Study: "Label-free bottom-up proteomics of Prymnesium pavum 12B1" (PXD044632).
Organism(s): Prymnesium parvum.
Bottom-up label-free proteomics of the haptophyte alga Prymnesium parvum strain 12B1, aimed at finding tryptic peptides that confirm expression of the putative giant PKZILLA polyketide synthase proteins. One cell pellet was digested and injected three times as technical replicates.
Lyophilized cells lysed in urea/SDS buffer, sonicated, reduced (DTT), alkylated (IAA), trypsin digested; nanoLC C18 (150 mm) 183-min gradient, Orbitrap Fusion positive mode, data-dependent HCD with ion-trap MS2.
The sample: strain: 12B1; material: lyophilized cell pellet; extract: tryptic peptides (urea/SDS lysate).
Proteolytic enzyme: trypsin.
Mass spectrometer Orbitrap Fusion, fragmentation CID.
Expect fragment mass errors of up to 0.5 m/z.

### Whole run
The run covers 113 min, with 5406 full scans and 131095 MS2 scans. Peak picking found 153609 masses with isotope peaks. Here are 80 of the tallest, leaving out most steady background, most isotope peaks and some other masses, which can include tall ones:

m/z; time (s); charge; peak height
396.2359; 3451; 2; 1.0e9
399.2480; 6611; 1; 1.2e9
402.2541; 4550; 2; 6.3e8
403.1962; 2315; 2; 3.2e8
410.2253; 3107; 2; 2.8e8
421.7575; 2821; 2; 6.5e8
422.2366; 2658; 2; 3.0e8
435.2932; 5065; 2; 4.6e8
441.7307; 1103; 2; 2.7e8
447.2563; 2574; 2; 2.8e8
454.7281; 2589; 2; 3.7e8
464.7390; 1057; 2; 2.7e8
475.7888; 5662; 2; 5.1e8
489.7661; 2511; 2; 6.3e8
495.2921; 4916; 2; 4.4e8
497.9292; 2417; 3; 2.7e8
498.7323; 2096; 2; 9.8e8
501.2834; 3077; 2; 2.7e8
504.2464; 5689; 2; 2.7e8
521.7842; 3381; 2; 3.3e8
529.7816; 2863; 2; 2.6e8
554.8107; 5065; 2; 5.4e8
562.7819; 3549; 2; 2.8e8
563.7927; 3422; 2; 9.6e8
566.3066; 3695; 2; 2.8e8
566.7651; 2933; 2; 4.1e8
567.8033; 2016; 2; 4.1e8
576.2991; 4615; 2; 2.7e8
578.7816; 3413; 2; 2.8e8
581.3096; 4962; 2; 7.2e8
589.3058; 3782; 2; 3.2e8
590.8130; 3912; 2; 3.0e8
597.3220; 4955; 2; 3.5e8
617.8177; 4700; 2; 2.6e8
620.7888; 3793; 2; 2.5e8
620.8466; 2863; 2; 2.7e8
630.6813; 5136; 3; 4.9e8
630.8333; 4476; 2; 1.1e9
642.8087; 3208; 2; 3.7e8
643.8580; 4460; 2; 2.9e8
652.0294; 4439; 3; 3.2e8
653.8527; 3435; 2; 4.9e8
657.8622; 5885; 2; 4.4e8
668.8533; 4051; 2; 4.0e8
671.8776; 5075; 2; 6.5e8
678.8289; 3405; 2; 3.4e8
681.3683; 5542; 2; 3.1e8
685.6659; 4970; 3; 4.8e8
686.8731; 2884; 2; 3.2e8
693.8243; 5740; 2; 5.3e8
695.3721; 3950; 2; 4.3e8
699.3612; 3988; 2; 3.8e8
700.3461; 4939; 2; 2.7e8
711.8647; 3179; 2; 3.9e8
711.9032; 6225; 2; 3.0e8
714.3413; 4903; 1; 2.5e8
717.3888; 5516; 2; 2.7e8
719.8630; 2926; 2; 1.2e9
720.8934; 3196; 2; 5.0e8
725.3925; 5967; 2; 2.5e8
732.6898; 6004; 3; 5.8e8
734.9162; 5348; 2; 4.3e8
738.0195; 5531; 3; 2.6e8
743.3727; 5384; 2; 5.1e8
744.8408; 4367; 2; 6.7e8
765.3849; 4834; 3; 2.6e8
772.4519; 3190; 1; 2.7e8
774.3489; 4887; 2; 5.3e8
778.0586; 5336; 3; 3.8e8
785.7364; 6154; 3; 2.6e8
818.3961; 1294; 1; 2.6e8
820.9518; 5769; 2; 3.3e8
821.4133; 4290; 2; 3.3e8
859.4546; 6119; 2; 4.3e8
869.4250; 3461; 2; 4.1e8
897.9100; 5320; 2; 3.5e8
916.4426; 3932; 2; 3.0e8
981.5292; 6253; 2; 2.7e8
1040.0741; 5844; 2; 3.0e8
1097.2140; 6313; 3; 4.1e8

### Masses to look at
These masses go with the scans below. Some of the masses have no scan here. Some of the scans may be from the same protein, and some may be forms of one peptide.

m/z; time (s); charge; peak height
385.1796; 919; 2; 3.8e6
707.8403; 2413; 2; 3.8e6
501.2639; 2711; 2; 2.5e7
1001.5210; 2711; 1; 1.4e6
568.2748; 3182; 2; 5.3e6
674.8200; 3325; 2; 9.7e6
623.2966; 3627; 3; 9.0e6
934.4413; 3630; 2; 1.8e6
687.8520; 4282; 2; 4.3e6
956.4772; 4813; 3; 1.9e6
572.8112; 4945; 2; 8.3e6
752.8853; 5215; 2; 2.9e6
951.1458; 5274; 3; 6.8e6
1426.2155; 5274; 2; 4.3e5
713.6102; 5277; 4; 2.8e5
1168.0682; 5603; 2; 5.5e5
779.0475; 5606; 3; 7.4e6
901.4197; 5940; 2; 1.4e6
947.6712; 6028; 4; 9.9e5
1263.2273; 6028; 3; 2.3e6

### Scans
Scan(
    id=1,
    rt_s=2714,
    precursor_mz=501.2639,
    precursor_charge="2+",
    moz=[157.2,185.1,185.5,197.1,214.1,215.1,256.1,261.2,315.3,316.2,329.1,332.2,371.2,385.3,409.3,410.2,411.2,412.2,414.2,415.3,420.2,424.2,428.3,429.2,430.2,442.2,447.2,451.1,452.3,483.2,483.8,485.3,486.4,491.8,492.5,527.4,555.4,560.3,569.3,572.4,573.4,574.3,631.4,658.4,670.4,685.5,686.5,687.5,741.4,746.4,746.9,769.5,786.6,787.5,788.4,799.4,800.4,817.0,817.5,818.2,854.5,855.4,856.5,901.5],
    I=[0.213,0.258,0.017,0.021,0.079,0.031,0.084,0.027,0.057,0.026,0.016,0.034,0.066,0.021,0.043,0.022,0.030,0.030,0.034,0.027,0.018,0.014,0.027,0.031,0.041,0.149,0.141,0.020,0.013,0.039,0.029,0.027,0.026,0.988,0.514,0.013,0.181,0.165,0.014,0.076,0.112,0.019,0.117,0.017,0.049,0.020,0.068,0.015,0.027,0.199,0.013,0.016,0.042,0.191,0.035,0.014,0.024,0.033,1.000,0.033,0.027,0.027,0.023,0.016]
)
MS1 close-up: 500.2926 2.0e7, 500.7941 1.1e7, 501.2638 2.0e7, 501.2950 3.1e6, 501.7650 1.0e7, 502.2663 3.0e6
Best hit: AIADALDANK
Confidence: almost certain, 99%
Protein: Uncharacterized protein (AB1Y20_004064, A0AB34J6S8)
Peak labels: {"a2": 157.2, "b2": 185.1, "b3": 256.1, "y2": 261.2, "y3-NH3": 315.3, "y3": 332.2, "b4": 371.2, "y8^2": 409.3, "a5": 414.2, "b5-H2O": 424.2, "y4-H2O": 429.2, "y4-NH3": 430.2, "b5": 442.2, "y4": 447.2, "parent-H2O^2": 491.8, "b6": 555.4, "y5": 560.3, "y6": 631.4, "b7": 670.4, "b8": 741.4, "y7": 746.4, "y8-H2O": 799.4, "y8-NH3": 800.4, "y8": 817.5, "b9": 855.4}

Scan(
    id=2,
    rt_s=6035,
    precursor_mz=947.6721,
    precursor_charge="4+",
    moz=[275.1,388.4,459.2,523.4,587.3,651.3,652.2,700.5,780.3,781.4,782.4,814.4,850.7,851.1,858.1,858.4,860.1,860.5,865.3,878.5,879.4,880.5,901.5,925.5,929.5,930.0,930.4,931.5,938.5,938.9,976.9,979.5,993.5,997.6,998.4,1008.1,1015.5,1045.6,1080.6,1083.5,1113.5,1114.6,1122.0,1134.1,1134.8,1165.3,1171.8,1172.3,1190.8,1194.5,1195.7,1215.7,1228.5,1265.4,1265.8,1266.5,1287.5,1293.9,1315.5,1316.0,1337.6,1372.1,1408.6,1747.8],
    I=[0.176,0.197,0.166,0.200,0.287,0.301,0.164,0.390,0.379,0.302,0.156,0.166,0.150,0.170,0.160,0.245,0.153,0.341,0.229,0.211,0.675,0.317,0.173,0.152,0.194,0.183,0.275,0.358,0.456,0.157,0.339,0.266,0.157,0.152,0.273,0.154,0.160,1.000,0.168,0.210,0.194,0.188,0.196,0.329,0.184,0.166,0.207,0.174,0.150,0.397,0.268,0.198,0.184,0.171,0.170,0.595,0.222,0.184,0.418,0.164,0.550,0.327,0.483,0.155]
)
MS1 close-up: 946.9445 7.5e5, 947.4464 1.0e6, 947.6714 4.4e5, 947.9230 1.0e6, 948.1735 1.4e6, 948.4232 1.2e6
Best hit: VELPSC(cam)ESDTDAHC(cam)VGEGADLSNEGINAC(cam)LQALGAK
Confidence: highly likely, 90%
Protein: Uncharacterized protein (AB1Y20_009951, A0AB34K5Z0)
Peak labels: {"y3": 275.1, "y4": 388.4, "y5": 459.2, "y10^2": 523.4, "y6": 587.3, "y7": 700.5, "b15^2": 851.1, "y8": 860.5, "b16^2": 879.4, "y9": 931.5, "b19^2": 1008.1, "y10": 1045.6, "b21^2": 1122.0, "y23-H2O^2 or b22^2": 1165.3, "y12": 1215.7, "b24^2 or b12-NH3": 1287.5, "b25^2": 1315.5, "b26^2": 1372.1}

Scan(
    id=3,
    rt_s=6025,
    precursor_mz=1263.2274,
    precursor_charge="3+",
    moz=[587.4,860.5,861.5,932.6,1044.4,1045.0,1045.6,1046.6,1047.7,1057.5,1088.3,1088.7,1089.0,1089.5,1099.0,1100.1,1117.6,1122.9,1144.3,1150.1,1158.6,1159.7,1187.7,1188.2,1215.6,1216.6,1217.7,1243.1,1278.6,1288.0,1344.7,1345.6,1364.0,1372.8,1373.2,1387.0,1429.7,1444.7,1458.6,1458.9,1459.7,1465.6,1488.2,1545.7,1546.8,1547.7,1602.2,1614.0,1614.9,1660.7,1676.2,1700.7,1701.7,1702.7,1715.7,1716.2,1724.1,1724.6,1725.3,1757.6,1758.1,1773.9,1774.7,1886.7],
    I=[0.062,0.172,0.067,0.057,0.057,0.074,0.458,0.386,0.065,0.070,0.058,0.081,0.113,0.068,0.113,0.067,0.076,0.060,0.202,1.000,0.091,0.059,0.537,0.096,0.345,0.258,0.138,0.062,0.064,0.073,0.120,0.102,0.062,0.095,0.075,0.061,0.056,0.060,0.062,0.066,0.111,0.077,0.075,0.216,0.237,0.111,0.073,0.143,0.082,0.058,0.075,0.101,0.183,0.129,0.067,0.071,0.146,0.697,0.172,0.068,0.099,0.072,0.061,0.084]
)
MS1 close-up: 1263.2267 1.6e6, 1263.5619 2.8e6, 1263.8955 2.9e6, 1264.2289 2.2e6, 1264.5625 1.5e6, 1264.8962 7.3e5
Same neutral mass as scan 2, in a different charge state and at about the same time. Recurring here: that scan's y6, y8, y10 and y12.
Best hit: VELPSC(cam)ESDTDAHC(cam)VGEGADLSNEGINAC(cam)LQALGAK
Confidence: highly likely, 90%
Protein: Uncharacterized protein (AB1Y20_009951, A0AB34K5Z0)
Peak labels: {"y6": 587.4, "y8": 860.5, "y8 isotope": 861.5, "y21^2": 1045.0, "y10": 1045.6, "y10 isotope": 1046.6, "y11": 1158.6, "y11 isotope": 1159.7, "y12": 1215.6, "y12 isotope": 1216.6, "y24^2": 1243.1, "y13": 1344.7, "y13 isotope": 1345.6, "y15": 1545.7, "y15 isotope": 1546.8, "b15": 1700.7, "y33^2": 1724.1, "b16": 1757.6, "y17": 1773.9, "y17 isotope": 1774.7, "b17": 1886.7}

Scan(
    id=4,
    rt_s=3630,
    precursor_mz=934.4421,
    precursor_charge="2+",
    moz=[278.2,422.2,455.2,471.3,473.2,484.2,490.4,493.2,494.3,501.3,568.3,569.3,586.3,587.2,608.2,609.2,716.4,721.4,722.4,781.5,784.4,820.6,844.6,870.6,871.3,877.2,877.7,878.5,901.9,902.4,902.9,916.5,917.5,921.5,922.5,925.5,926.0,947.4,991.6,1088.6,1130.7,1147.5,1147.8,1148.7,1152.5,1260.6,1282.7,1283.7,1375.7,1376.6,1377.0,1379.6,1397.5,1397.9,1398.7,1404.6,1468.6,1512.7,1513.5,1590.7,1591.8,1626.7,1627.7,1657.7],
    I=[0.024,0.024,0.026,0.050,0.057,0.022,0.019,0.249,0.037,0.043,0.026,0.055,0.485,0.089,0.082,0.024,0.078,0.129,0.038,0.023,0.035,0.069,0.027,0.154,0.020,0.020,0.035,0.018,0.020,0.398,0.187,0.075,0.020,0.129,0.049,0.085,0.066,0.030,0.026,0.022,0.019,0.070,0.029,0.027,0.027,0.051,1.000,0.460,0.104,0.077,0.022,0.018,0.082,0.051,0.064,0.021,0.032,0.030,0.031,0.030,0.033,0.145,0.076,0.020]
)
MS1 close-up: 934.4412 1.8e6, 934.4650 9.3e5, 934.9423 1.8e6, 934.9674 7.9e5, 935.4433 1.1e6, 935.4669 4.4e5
Best hit: IKNDDPTYTVLDASC(cam)R
Confidence: almost certain, 99%
Protein: Uncharacterized protein (AB1Y20_004064, A0AB34J6S8)
Peak labels: {"y3": 422.2, "b4": 471.3, "y4": 493.2, "y4 isotope": 494.3, "b5-H2O": 568.3, "b5-NH3": 569.3, "b5": 586.3, "b5 isotope": 587.2, "y5": 608.2, "y5 isotope": 609.2, "y6": 721.4, "y6 isotope": 722.4, "b7": 784.4, "y7": 820.6, "y8": 921.5, "y8 isotope": 922.5, "parent-H2O^2": 925.5, "b8": 947.4, "b10-NH3": 1130.7, "b10": 1147.5, "b11": 1260.6, "y11": 1282.7, "y11 isotope": 1283.7, "b12": 1375.7, "b12 isotope": 1376.6, "y12-H2O": 1379.6, "y12": 1397.5, "y13": 1512.7, "y13 isotope": 1513.5, "y14": 1626.7, "y14 isotope": 1627.7}

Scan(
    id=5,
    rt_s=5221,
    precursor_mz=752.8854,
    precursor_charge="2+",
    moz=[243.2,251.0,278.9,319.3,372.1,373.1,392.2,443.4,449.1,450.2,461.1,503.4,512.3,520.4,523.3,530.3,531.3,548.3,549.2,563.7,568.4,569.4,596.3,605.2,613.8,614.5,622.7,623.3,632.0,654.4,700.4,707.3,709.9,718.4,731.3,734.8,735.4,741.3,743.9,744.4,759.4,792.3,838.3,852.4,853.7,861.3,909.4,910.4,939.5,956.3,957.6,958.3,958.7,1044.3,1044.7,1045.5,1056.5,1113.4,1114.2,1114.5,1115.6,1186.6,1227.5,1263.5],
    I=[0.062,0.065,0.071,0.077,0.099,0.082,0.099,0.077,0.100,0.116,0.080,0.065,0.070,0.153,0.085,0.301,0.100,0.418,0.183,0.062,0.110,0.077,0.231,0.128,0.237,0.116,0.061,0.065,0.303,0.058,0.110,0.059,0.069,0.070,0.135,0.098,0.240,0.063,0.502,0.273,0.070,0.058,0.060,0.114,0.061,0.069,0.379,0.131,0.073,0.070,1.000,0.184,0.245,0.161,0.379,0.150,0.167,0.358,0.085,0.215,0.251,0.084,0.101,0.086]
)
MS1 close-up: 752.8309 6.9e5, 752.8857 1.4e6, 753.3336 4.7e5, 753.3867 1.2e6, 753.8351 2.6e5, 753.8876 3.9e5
Best hit: EIFASPTPVIMDGK
Confidence: almost certain, 99%
Protein: Uncharacterized protein (AB1Y20_023415, A0AB34JFE1)
Peak labels: {"b2": 243.2, "y3": 319.3, "b4-H2O": 443.4, "y4": 450.2, "b4": 461.1, "a5": 520.4, "b5-H2O": 530.3, "b5-H2O isotope": 531.3, "b5": 548.3, "b5 isotope": 549.2, "y12^2": 632.0, "a7": 718.4, "parent-H2O^2": 743.9, "y7": 759.4, "y9-H2O": 939.5, "y9": 957.6, "y10": 1044.7, "y11": 1115.6, "b11": 1186.6}

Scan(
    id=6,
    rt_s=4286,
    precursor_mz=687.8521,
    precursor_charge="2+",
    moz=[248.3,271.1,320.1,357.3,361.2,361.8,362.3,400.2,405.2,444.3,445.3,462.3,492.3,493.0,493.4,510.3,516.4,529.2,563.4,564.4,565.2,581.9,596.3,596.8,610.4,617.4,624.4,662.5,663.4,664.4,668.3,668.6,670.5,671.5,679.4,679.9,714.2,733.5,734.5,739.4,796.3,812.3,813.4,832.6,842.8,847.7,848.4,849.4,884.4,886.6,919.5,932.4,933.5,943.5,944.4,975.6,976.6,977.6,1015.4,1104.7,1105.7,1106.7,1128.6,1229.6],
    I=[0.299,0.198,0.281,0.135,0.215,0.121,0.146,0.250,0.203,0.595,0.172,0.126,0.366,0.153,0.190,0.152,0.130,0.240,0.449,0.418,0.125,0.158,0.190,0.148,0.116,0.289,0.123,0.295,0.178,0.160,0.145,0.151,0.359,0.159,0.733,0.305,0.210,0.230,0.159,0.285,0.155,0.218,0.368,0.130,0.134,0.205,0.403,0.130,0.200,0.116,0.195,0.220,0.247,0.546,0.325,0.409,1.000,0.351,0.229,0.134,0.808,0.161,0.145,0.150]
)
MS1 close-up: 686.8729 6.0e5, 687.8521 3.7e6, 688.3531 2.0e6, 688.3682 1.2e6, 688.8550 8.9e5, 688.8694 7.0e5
Best hit: AAGAEGANAVAMLTK
Confidence: almost certain, 99%
Protein: Uncharacterized protein (AB1Y20_023415, A0AB34JFE1)
Peak labels: {"y2": 248.3, "b4": 271.1, "y3": 361.2, "b5": 400.2, "y4": 492.3, "b7-H2O": 510.3, "y5": 563.4, "y6": 662.5, "y7": 733.5, "y8": 847.7, "y10": 975.6, "y11": 1104.7}

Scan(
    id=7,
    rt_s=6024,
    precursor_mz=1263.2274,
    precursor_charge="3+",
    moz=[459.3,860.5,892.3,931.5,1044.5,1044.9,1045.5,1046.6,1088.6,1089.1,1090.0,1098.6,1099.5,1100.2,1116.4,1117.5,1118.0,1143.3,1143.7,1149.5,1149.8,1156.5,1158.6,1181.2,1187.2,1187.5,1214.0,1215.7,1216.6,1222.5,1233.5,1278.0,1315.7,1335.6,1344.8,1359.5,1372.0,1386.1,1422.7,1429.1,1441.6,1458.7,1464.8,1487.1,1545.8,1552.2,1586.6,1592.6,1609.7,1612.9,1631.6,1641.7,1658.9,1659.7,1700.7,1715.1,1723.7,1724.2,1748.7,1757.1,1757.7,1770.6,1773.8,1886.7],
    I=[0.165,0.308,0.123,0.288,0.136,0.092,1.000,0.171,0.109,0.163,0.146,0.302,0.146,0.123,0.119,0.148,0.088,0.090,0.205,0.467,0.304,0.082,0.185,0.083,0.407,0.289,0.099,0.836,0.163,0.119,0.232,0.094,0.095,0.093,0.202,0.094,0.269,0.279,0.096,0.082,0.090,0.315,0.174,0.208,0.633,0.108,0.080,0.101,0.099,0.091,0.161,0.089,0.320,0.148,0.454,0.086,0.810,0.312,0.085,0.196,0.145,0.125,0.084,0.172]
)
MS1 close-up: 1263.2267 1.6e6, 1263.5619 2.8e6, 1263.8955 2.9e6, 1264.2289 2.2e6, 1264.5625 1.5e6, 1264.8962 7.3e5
The same precursor as scan 3 and at about the same time. Shared peaks include that scan's y10, y11, y12, y13, y15, y17, y21^2 and y33^2.
Best hit: VELPSC(cam)ESDTDAHC(cam)VGEGADLSNEGINAC(cam)LQALGAK
Confidence: almost certain, 99%
Protein: Uncharacterized protein (AB1Y20_009951, A0AB34K5Z0)
Peak labels: {"y5": 459.3, "y8": 860.5, "y9": 931.5, "y21^2": 1044.5, "y10": 1045.5, "y10 isotope": 1046.6, "y32^3": 1117.5, "y33^3": 1149.5, "b22-H2O^2": 1156.5, "y11": 1158.6, "y34^3": 1187.2, "y12": 1215.7, "y12 isotope": 1216.6, "b23^2": 1222.5, "b11": 1233.5, "b24-H2O^2 or y25^2": 1278.0, "b25^2": 1315.7, "y26^2": 1335.6, "y13": 1344.8, "b26^2": 1372.0, "y27^2": 1386.1, "b27^2": 1429.1, "b13": 1441.6, "y14": 1458.7, "b28^2": 1464.8, "y29^2": 1487.1, "y15": 1545.8, "y30^2": 1552.2, "b30-NH3^2 or b30-H2O^2": 1592.6, "y31^2": 1631.6, "y16": 1658.9, "b32^2 or b15": 1700.7, "y33^2": 1723.7, "b33^2": 1757.1, "b16": 1757.7, "y17": 1773.8, "b17": 1886.7}

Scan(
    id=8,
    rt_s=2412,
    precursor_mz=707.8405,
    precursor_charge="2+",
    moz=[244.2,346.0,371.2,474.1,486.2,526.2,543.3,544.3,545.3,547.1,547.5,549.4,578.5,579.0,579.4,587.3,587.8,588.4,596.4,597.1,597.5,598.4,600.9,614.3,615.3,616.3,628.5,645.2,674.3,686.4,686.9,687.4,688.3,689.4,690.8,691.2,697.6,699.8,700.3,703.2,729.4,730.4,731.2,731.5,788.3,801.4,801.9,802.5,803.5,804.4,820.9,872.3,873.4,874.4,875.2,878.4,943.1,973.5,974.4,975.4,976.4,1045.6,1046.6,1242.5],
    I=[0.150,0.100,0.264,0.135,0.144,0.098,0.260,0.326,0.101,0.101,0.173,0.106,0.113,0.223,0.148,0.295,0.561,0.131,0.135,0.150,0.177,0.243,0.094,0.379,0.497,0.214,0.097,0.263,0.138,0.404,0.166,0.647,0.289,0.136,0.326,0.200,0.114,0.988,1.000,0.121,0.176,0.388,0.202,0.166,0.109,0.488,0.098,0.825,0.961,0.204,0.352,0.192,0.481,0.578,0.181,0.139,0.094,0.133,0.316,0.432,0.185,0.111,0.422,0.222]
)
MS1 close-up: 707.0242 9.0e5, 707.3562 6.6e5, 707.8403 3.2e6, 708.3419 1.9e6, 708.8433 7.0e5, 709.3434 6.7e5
Best hit: LEQATADPDEAVR
Confidence: almost certain, 99%
Protein: Uncharacterized protein (AB1Y20_023415, A0AB34JFE1)
Peak labels: {"b3": 371.2, "b5": 543.3, "b6-H2O": 596.4, "b6": 614.3, "y6": 686.4, "b7": 729.4, "y7": 801.4, "y8": 872.3, "y9": 973.5}

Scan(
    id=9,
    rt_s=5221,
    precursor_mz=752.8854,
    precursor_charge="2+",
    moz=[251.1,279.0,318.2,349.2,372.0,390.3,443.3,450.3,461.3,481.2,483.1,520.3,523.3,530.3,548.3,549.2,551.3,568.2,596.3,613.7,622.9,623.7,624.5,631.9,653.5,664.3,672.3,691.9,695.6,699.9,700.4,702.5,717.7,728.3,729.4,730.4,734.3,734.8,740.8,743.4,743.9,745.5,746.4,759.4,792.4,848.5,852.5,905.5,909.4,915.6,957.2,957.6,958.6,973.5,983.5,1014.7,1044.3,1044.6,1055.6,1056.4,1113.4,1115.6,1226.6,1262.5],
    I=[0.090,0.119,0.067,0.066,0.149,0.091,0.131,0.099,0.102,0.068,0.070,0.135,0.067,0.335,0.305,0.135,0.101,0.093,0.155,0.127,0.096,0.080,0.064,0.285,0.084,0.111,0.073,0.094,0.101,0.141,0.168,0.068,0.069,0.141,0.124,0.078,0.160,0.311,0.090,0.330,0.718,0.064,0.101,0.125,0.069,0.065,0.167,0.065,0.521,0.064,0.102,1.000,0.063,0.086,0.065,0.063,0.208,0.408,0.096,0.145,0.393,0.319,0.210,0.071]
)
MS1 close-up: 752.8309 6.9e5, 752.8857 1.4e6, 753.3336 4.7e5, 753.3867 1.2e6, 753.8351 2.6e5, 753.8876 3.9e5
The same precursor as scan 5 and at about the same time. Recurring here: that scan's b4, b5, y4, y7, y9, y10, y11 and y12^2.
Best hit: EIFASPTPVIMDGK
Confidence: highly likely, 90%
Protein: Uncharacterized protein (AB1Y20_023415, A0AB34JFE1)
Peak labels: {"b3": 390.3, "b4-H2O": 443.3, "y4": 450.3, "b4": 461.3, "a5": 520.3, "b5-H2O": 530.3, "b5": 548.3, "b5 isotope": 549.2, "y12-H2O^2": 622.9, "y12^2": 631.9, "parent-H2O^2": 743.9, "b7": 746.4, "y7": 759.4, "y9": 957.6, "y9 isotope": 958.6, "y10": 1044.6, "b10": 1055.6, "y11": 1115.6}

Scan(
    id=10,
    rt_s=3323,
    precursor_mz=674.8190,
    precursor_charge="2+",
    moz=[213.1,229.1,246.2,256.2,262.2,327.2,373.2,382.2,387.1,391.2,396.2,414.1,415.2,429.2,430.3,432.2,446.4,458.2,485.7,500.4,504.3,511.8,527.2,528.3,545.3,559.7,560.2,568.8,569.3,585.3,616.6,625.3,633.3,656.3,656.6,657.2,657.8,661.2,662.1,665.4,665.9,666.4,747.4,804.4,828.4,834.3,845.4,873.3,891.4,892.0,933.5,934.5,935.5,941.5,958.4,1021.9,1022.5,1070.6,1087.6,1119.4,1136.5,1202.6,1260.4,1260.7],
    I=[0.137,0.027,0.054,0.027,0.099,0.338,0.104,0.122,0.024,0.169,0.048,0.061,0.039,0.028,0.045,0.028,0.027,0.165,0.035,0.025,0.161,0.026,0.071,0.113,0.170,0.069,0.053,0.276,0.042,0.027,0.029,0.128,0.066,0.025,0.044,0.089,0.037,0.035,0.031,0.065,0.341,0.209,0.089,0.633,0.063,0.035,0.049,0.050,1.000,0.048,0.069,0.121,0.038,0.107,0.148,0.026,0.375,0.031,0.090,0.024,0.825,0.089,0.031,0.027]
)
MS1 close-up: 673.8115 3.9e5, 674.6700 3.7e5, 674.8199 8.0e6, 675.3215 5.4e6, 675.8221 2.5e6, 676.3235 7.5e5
Best hit: VLNMSGNEIEDK
Confidence: almost certain, 99%
Protein: Uncharacterized protein (AB1Y20_004064, A0AB34J6S8)
Peak labels: {"b2": 213.1, "y2": 262.2, "b3": 327.2, "y3-H2O": 373.2, "y3": 391.2, "a4": 430.3, "y8^2": 446.4, "b4": 458.2, "y4": 504.3, "y9^2": 511.8, "b5-H2O": 527.2, "b5-NH3": 528.3, "b5": 545.3, "y10^2": 568.8, "b6-NH3": 585.3, "y11^2": 625.3, "y5": 633.3, "parent-H2O^2": 665.9, "y6": 747.4, "y7": 804.4, "b8-NH3": 828.4, "b8": 845.4, "y8-H2O": 873.3, "y8": 891.4, "b9-NH3": 941.5, "b9": 958.4, "y9": 1022.5, "b10-NH3": 1070.6, "b10": 1087.6, "y10-NH3": 1119.4, "y10": 1136.5, "b11": 1202.6}

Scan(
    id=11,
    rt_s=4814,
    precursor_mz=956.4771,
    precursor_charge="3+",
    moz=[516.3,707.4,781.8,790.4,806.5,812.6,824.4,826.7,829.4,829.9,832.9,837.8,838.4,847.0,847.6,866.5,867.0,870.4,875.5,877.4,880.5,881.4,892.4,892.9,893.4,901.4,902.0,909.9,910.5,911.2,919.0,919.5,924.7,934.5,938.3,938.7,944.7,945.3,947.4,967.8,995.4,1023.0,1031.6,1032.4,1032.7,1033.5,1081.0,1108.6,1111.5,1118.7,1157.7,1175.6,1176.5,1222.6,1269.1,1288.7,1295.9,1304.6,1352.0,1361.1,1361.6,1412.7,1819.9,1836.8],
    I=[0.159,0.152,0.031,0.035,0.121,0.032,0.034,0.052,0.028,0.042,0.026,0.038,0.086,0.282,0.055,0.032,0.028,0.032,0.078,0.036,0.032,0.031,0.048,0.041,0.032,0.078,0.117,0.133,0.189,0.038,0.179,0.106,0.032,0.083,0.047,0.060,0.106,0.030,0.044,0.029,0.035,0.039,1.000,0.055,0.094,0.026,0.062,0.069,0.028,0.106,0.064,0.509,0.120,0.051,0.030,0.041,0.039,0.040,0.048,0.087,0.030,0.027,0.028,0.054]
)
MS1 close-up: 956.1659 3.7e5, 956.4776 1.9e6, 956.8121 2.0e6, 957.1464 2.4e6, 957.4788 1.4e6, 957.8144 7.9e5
Best hit: TNNTVTHLNLNENNLGSPGAVSM(ox)AAAIK
Confidence: almost certain, 99%
Protein: Uncharacterized protein (AB1Y20_004064, A0AB34J6S8)
Peak labels: {"y11^2": 516.3, "y7": 707.4, "b14^2": 790.4, "y8": 806.5, "b15^2 or y25^3": 847.0, "b16-H2O^2": 866.5, "b16^2": 875.5, "y9": 877.4, "y18^2": 880.5, "b17-H2O^2": 909.9, "b17^2": 919.0, "y10": 934.5, "b9": 995.4, "y11": 1031.6, "b21^2": 1081.0, "b10": 1108.6, "y12": 1118.7, "y13-H2O": 1157.7, "y13": 1175.6, "y13 isotope": 1176.5, "b11": 1222.6, "b25^2": 1269.1, "y14": 1288.7, "b26^2": 1304.6, "b27^2": 1361.1, "b17-NH3": 1819.9, "b17": 1836.8}

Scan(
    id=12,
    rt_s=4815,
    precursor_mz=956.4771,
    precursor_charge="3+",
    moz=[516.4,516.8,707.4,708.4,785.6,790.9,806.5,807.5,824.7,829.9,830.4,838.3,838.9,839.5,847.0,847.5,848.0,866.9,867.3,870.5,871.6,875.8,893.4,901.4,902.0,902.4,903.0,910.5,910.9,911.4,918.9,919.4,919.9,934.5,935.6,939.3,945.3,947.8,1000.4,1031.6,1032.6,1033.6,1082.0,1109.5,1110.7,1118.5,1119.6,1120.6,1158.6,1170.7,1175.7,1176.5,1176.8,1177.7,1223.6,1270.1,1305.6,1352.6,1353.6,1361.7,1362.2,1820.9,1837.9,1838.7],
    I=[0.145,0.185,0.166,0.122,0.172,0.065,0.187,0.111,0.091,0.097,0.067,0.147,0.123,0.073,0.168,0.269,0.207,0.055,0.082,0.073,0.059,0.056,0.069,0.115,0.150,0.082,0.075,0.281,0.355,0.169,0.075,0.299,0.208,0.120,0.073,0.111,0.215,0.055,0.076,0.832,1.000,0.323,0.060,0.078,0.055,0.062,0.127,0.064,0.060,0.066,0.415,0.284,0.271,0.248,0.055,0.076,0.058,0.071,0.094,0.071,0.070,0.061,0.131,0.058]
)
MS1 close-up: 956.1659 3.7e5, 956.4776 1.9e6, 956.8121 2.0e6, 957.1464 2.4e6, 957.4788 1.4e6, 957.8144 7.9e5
Same precursor as scan 11 and at about the same time. The peaks in common include scan 11's b17^2, y7, y8, y10, y11, y11^2, y12 and y13.
Best hit: TNNTVTHLNLNENNLGSPGAVSM(ox)AAAIK
Confidence: highly likely, 90%
Protein: Uncharacterized protein (AB1Y20_004064, A0AB34J6S8)
Peak labels: {"y11^2": 516.4, "y7": 707.4, "y8": 806.5, "y8 isotope": 807.5, "b15-H2O^2 or b15-NH3^2": 838.3, "b15^2 or y25^3": 847.0, "b16^2": 875.8, "b17^2": 919.4, "y10": 934.5, "y10 isotope": 935.6, "y11": 1031.6, "y12": 1118.5, "y13-NH3": 1158.6, "y13": 1175.7, "y13 isotope": 1176.5, "y25^2": 1270.1}

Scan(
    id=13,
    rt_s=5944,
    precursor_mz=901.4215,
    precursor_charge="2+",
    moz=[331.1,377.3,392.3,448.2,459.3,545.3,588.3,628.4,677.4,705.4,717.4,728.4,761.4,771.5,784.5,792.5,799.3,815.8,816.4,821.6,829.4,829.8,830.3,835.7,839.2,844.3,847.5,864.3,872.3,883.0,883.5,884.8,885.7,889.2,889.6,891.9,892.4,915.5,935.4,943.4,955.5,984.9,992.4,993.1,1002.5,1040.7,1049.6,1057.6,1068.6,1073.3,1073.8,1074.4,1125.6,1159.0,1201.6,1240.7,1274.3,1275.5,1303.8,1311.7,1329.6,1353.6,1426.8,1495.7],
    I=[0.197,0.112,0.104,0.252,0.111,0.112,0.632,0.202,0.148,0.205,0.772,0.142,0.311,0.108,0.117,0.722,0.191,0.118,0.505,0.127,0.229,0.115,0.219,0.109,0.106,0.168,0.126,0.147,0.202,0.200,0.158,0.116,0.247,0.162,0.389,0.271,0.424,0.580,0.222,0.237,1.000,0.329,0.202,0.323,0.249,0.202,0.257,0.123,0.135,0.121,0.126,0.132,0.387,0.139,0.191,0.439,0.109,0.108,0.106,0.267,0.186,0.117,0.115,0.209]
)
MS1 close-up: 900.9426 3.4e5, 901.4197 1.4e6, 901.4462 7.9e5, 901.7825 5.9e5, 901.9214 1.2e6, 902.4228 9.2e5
Best hit: GNGFDADGLYSM(ox)VQALK
Confidence: almost certain, 99%
Protein: Uncharacterized protein (AB1Y20_004064, A0AB34J6S8)
Peak labels: {"y3": 331.1, "y4": 459.3, "b7": 677.4, "y6": 705.4, "y7": 792.5, "b9-H2O": 829.4, "b9": 847.5, "parent-H2O^2": 892.4, "y8": 955.5, "b10-H2O": 992.4, "y9": 1068.6, "y10": 1125.6, "y11": 1240.7, "y12": 1311.7, "y13": 1426.8}

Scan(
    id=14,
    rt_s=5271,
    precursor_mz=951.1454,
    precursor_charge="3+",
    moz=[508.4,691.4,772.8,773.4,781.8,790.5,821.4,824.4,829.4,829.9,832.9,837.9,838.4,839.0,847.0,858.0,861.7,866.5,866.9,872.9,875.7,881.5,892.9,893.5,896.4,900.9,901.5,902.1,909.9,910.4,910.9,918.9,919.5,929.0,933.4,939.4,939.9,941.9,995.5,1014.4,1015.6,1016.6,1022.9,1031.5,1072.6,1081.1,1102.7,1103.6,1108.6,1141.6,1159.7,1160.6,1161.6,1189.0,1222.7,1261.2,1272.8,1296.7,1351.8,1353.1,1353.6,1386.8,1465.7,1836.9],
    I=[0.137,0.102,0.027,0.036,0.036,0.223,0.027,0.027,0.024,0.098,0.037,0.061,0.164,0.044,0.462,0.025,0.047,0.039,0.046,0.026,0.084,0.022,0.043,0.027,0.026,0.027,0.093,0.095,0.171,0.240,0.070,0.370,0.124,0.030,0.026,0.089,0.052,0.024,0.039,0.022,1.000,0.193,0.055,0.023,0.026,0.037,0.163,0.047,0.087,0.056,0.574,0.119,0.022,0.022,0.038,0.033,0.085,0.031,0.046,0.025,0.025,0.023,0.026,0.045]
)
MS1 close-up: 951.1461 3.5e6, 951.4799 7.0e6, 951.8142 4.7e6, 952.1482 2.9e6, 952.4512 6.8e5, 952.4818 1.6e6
Against scan 11, the neutral mass is about 16.00 Da lighter. The peaks in common include scan 11's b9, b10, b11, b16^2, b17, b17^2 and b21^2. Shifted by that mass, divided by the ion's charge: that scan's b25^2 to 1261.2, b26^2 to 1296.7, y7 to 691.4, y8 to 790.5, y11 to 1015.6.
Best hit: TNNTVTHLNLNENNLGSPGAVSMAAAIK
Confidence: almost certain, 99%
Protein: Uncharacterized protein (AB1Y20_004064, A0AB34J6S8)
Peak labels: {"y11^2": 508.4, "y7": 691.4, "y8-NH3": 773.4, "y8": 790.5, "b15-H2O^2 or b15-NH3^2": 838.4, "b15^2": 847.0, "b16-H2O^2": 866.5, "b16^2": 875.7, "b8": 881.5, "y10-NH3": 901.5, "b17-H2O^2": 909.9, "b17^2": 918.9, "y19^2": 929.0, "b9": 995.5, "y11": 1015.6, "y11 isotope": 1016.6, "b20^2": 1031.5, "b21^2": 1081.1, "y12": 1102.7, "y12 isotope": 1103.6, "b10": 1108.6, "y13-H2O": 1141.6, "y13": 1159.7, "y13 isotope": 1160.6, "b11": 1222.7, "b25^2": 1261.2, "y14": 1272.8, "b26^2": 1296.7, "b12": 1351.8, "y15": 1386.8, "b13": 1465.7, "b17": 1836.9}

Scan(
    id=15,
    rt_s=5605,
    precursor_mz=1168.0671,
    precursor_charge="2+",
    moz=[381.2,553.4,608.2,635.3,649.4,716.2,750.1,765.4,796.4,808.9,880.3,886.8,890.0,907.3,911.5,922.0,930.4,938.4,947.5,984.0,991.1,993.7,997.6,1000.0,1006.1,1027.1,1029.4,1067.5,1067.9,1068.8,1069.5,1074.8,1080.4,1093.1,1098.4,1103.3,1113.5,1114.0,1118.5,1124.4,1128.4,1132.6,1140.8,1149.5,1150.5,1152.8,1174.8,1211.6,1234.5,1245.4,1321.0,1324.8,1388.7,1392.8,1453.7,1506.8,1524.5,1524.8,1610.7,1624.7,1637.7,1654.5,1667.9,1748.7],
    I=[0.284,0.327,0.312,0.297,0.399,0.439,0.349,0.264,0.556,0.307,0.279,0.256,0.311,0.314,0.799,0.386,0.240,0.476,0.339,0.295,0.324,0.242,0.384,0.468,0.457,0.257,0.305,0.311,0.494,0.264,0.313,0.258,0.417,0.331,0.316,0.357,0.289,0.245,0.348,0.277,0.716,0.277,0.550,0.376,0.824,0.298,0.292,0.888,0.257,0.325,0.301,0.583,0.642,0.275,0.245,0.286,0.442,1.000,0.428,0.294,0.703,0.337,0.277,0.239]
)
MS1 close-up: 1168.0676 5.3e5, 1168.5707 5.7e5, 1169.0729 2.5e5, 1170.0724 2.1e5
Best hit: ILDINEIAELNADDKDTYNR
Confidence: almost certain, 99%
Protein: Uncharacterized protein (AB1Y20_009951, A0AB34K5Z0)
Peak labels: {"y4": 553.4, "y6": 796.4, "y7": 911.5, "b9-H2O": 993.7, "y17^2": 997.6, "y10": 1211.6, "y11": 1324.8, "y12": 1453.7, "y13-H2O": 1506.8, "y13": 1524.8, "y14": 1637.7, "b15": 1667.9, "y15-H2O": 1748.7}

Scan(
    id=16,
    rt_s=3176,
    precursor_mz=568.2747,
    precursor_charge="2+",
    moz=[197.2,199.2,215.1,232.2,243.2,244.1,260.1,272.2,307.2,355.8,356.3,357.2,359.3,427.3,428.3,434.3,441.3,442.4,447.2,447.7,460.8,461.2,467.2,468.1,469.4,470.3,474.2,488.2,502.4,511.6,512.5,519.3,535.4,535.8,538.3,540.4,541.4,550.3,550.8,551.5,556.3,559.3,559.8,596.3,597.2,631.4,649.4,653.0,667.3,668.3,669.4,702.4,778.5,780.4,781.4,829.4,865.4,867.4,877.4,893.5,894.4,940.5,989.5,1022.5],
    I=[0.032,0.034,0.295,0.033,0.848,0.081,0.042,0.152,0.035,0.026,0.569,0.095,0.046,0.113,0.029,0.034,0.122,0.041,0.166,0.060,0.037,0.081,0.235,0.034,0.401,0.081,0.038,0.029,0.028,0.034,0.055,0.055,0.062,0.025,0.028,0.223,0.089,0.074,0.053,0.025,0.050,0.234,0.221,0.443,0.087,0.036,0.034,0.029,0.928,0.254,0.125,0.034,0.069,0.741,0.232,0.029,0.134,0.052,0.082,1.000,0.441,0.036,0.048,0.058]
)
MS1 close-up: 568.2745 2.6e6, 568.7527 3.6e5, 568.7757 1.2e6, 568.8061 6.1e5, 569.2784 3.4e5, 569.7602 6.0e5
Best hit: IEIIAEC(cam)C(cam)K
Confidence: almost certain, 99%
Protein: Uncharacterized protein (AB1Y20_004064, A0AB34J6S8)
Peak labels: {"a2": 215.1, "b2": 243.2, "y2": 307.2, "b3": 356.3, "b3 isotope": 357.2, "a4": 441.3, "y7^2": 447.2, "y3": 467.2, "y3 isotope": 468.1, "b4": 469.4, "b4 isotope": 470.3, "b5": 540.4, "b5 isotope": 541.4, "parent-H2O^2": 559.3, "y4": 596.3, "y4 isotope": 597.2, "y5-H2O": 649.4, "y5": 667.3, "y5 isotope": 668.3, "y6": 780.4, "y6 isotope": 781.4, "b7": 829.4, "y7": 893.5, "y7 isotope": 894.4, "b8": 989.5, "y8": 1022.5}

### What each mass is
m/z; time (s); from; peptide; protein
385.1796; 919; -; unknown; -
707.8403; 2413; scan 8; LEQATADPDEAVR; Uncharacterized protein (A0AB34JFE1)
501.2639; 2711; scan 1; AIADALDANK; Uncharacterized protein (A0AB34J6S8)
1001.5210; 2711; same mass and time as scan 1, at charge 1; AIADALDANK; Uncharacterized protein (A0AB34J6S8)
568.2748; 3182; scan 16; IEIIAEC(cam)C(cam)K; Uncharacterized protein (A0AB34J6S8)
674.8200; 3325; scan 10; VLNMSGNEIEDK; Uncharacterized protein (A0AB34J6S8)
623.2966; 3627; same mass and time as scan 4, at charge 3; IKNDDPTYTVLDASC(cam)R; Uncharacterized protein (A0AB34J6S8)
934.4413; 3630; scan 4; IKNDDPTYTVLDASC(cam)R; Uncharacterized protein (A0AB34J6S8)
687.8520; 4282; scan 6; AAGAEGANAVAMLTK; Uncharacterized protein (A0AB34JFE1)
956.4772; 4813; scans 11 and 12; TNNTVTHLNLNENNLGSPGAVSM(ox)AAAIK; Uncharacterized protein (A0AB34J6S8)
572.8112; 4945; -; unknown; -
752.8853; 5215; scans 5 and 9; EIFASPTPVIMDGK; Uncharacterized protein (A0AB34JFE1)
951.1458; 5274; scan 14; TNNTVTHLNLNENNLGSPGAVSMAAAIK; Uncharacterized protein (A0AB34J6S8)
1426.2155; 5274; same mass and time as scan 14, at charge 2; TNNTVTHLNLNENNLGSPGAVSMAAAIK; Uncharacterized protein (A0AB34J6S8)
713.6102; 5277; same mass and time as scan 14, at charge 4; TNNTVTHLNLNENNLGSPGAVSMAAAIK; Uncharacterized protein (A0AB34J6S8)
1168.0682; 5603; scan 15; ILDINEIAELNADDKDTYNR; Uncharacterized protein (A0AB34K5Z0)
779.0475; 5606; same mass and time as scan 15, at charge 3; ILDINEIAELNADDKDTYNR; Uncharacterized protein (A0AB34K5Z0)
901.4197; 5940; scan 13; GNGFDADGLYSM(ox)VQALK; Uncharacterized protein (A0AB34J6S8)
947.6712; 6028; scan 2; VELPSC(cam)ESDTDAHC(cam)VGEGADLSNEGINAC(cam)LQALGAK; Uncharacterized protein (A0AB34K5Z0)
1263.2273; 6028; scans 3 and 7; VELPSC(cam)ESDTDAHC(cam)VGEGADLSNEGINAC(cam)LQALGAK; Uncharacterized protein (A0AB34K5Z0)

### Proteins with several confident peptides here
- Scans 1, 4, 10, 11, 12, 13, 14 and 16: 6 peptides of Uncharacterized protein (AB1Y20_004064, A0AB34J6S8). These scans cover residues 56-71, 78-86, 98-114, 143-170, 192-201 and 205-216 of its 227 residues.
- Scans 2, 3, 7 and 15: 2 peptides of Uncharacterized protein (AB1Y20_009951, A0AB34K5Z0). These scans cover residues 98-133 and 208-227 of its 323 residues.
- Scans 5, 6, 8 and 9: 3 peptides of Uncharacterized protein (AB1Y20_023415, A0AB34JFE1). These scans cover residues 88-100, 127-140 and 167-181 of its 360 residues.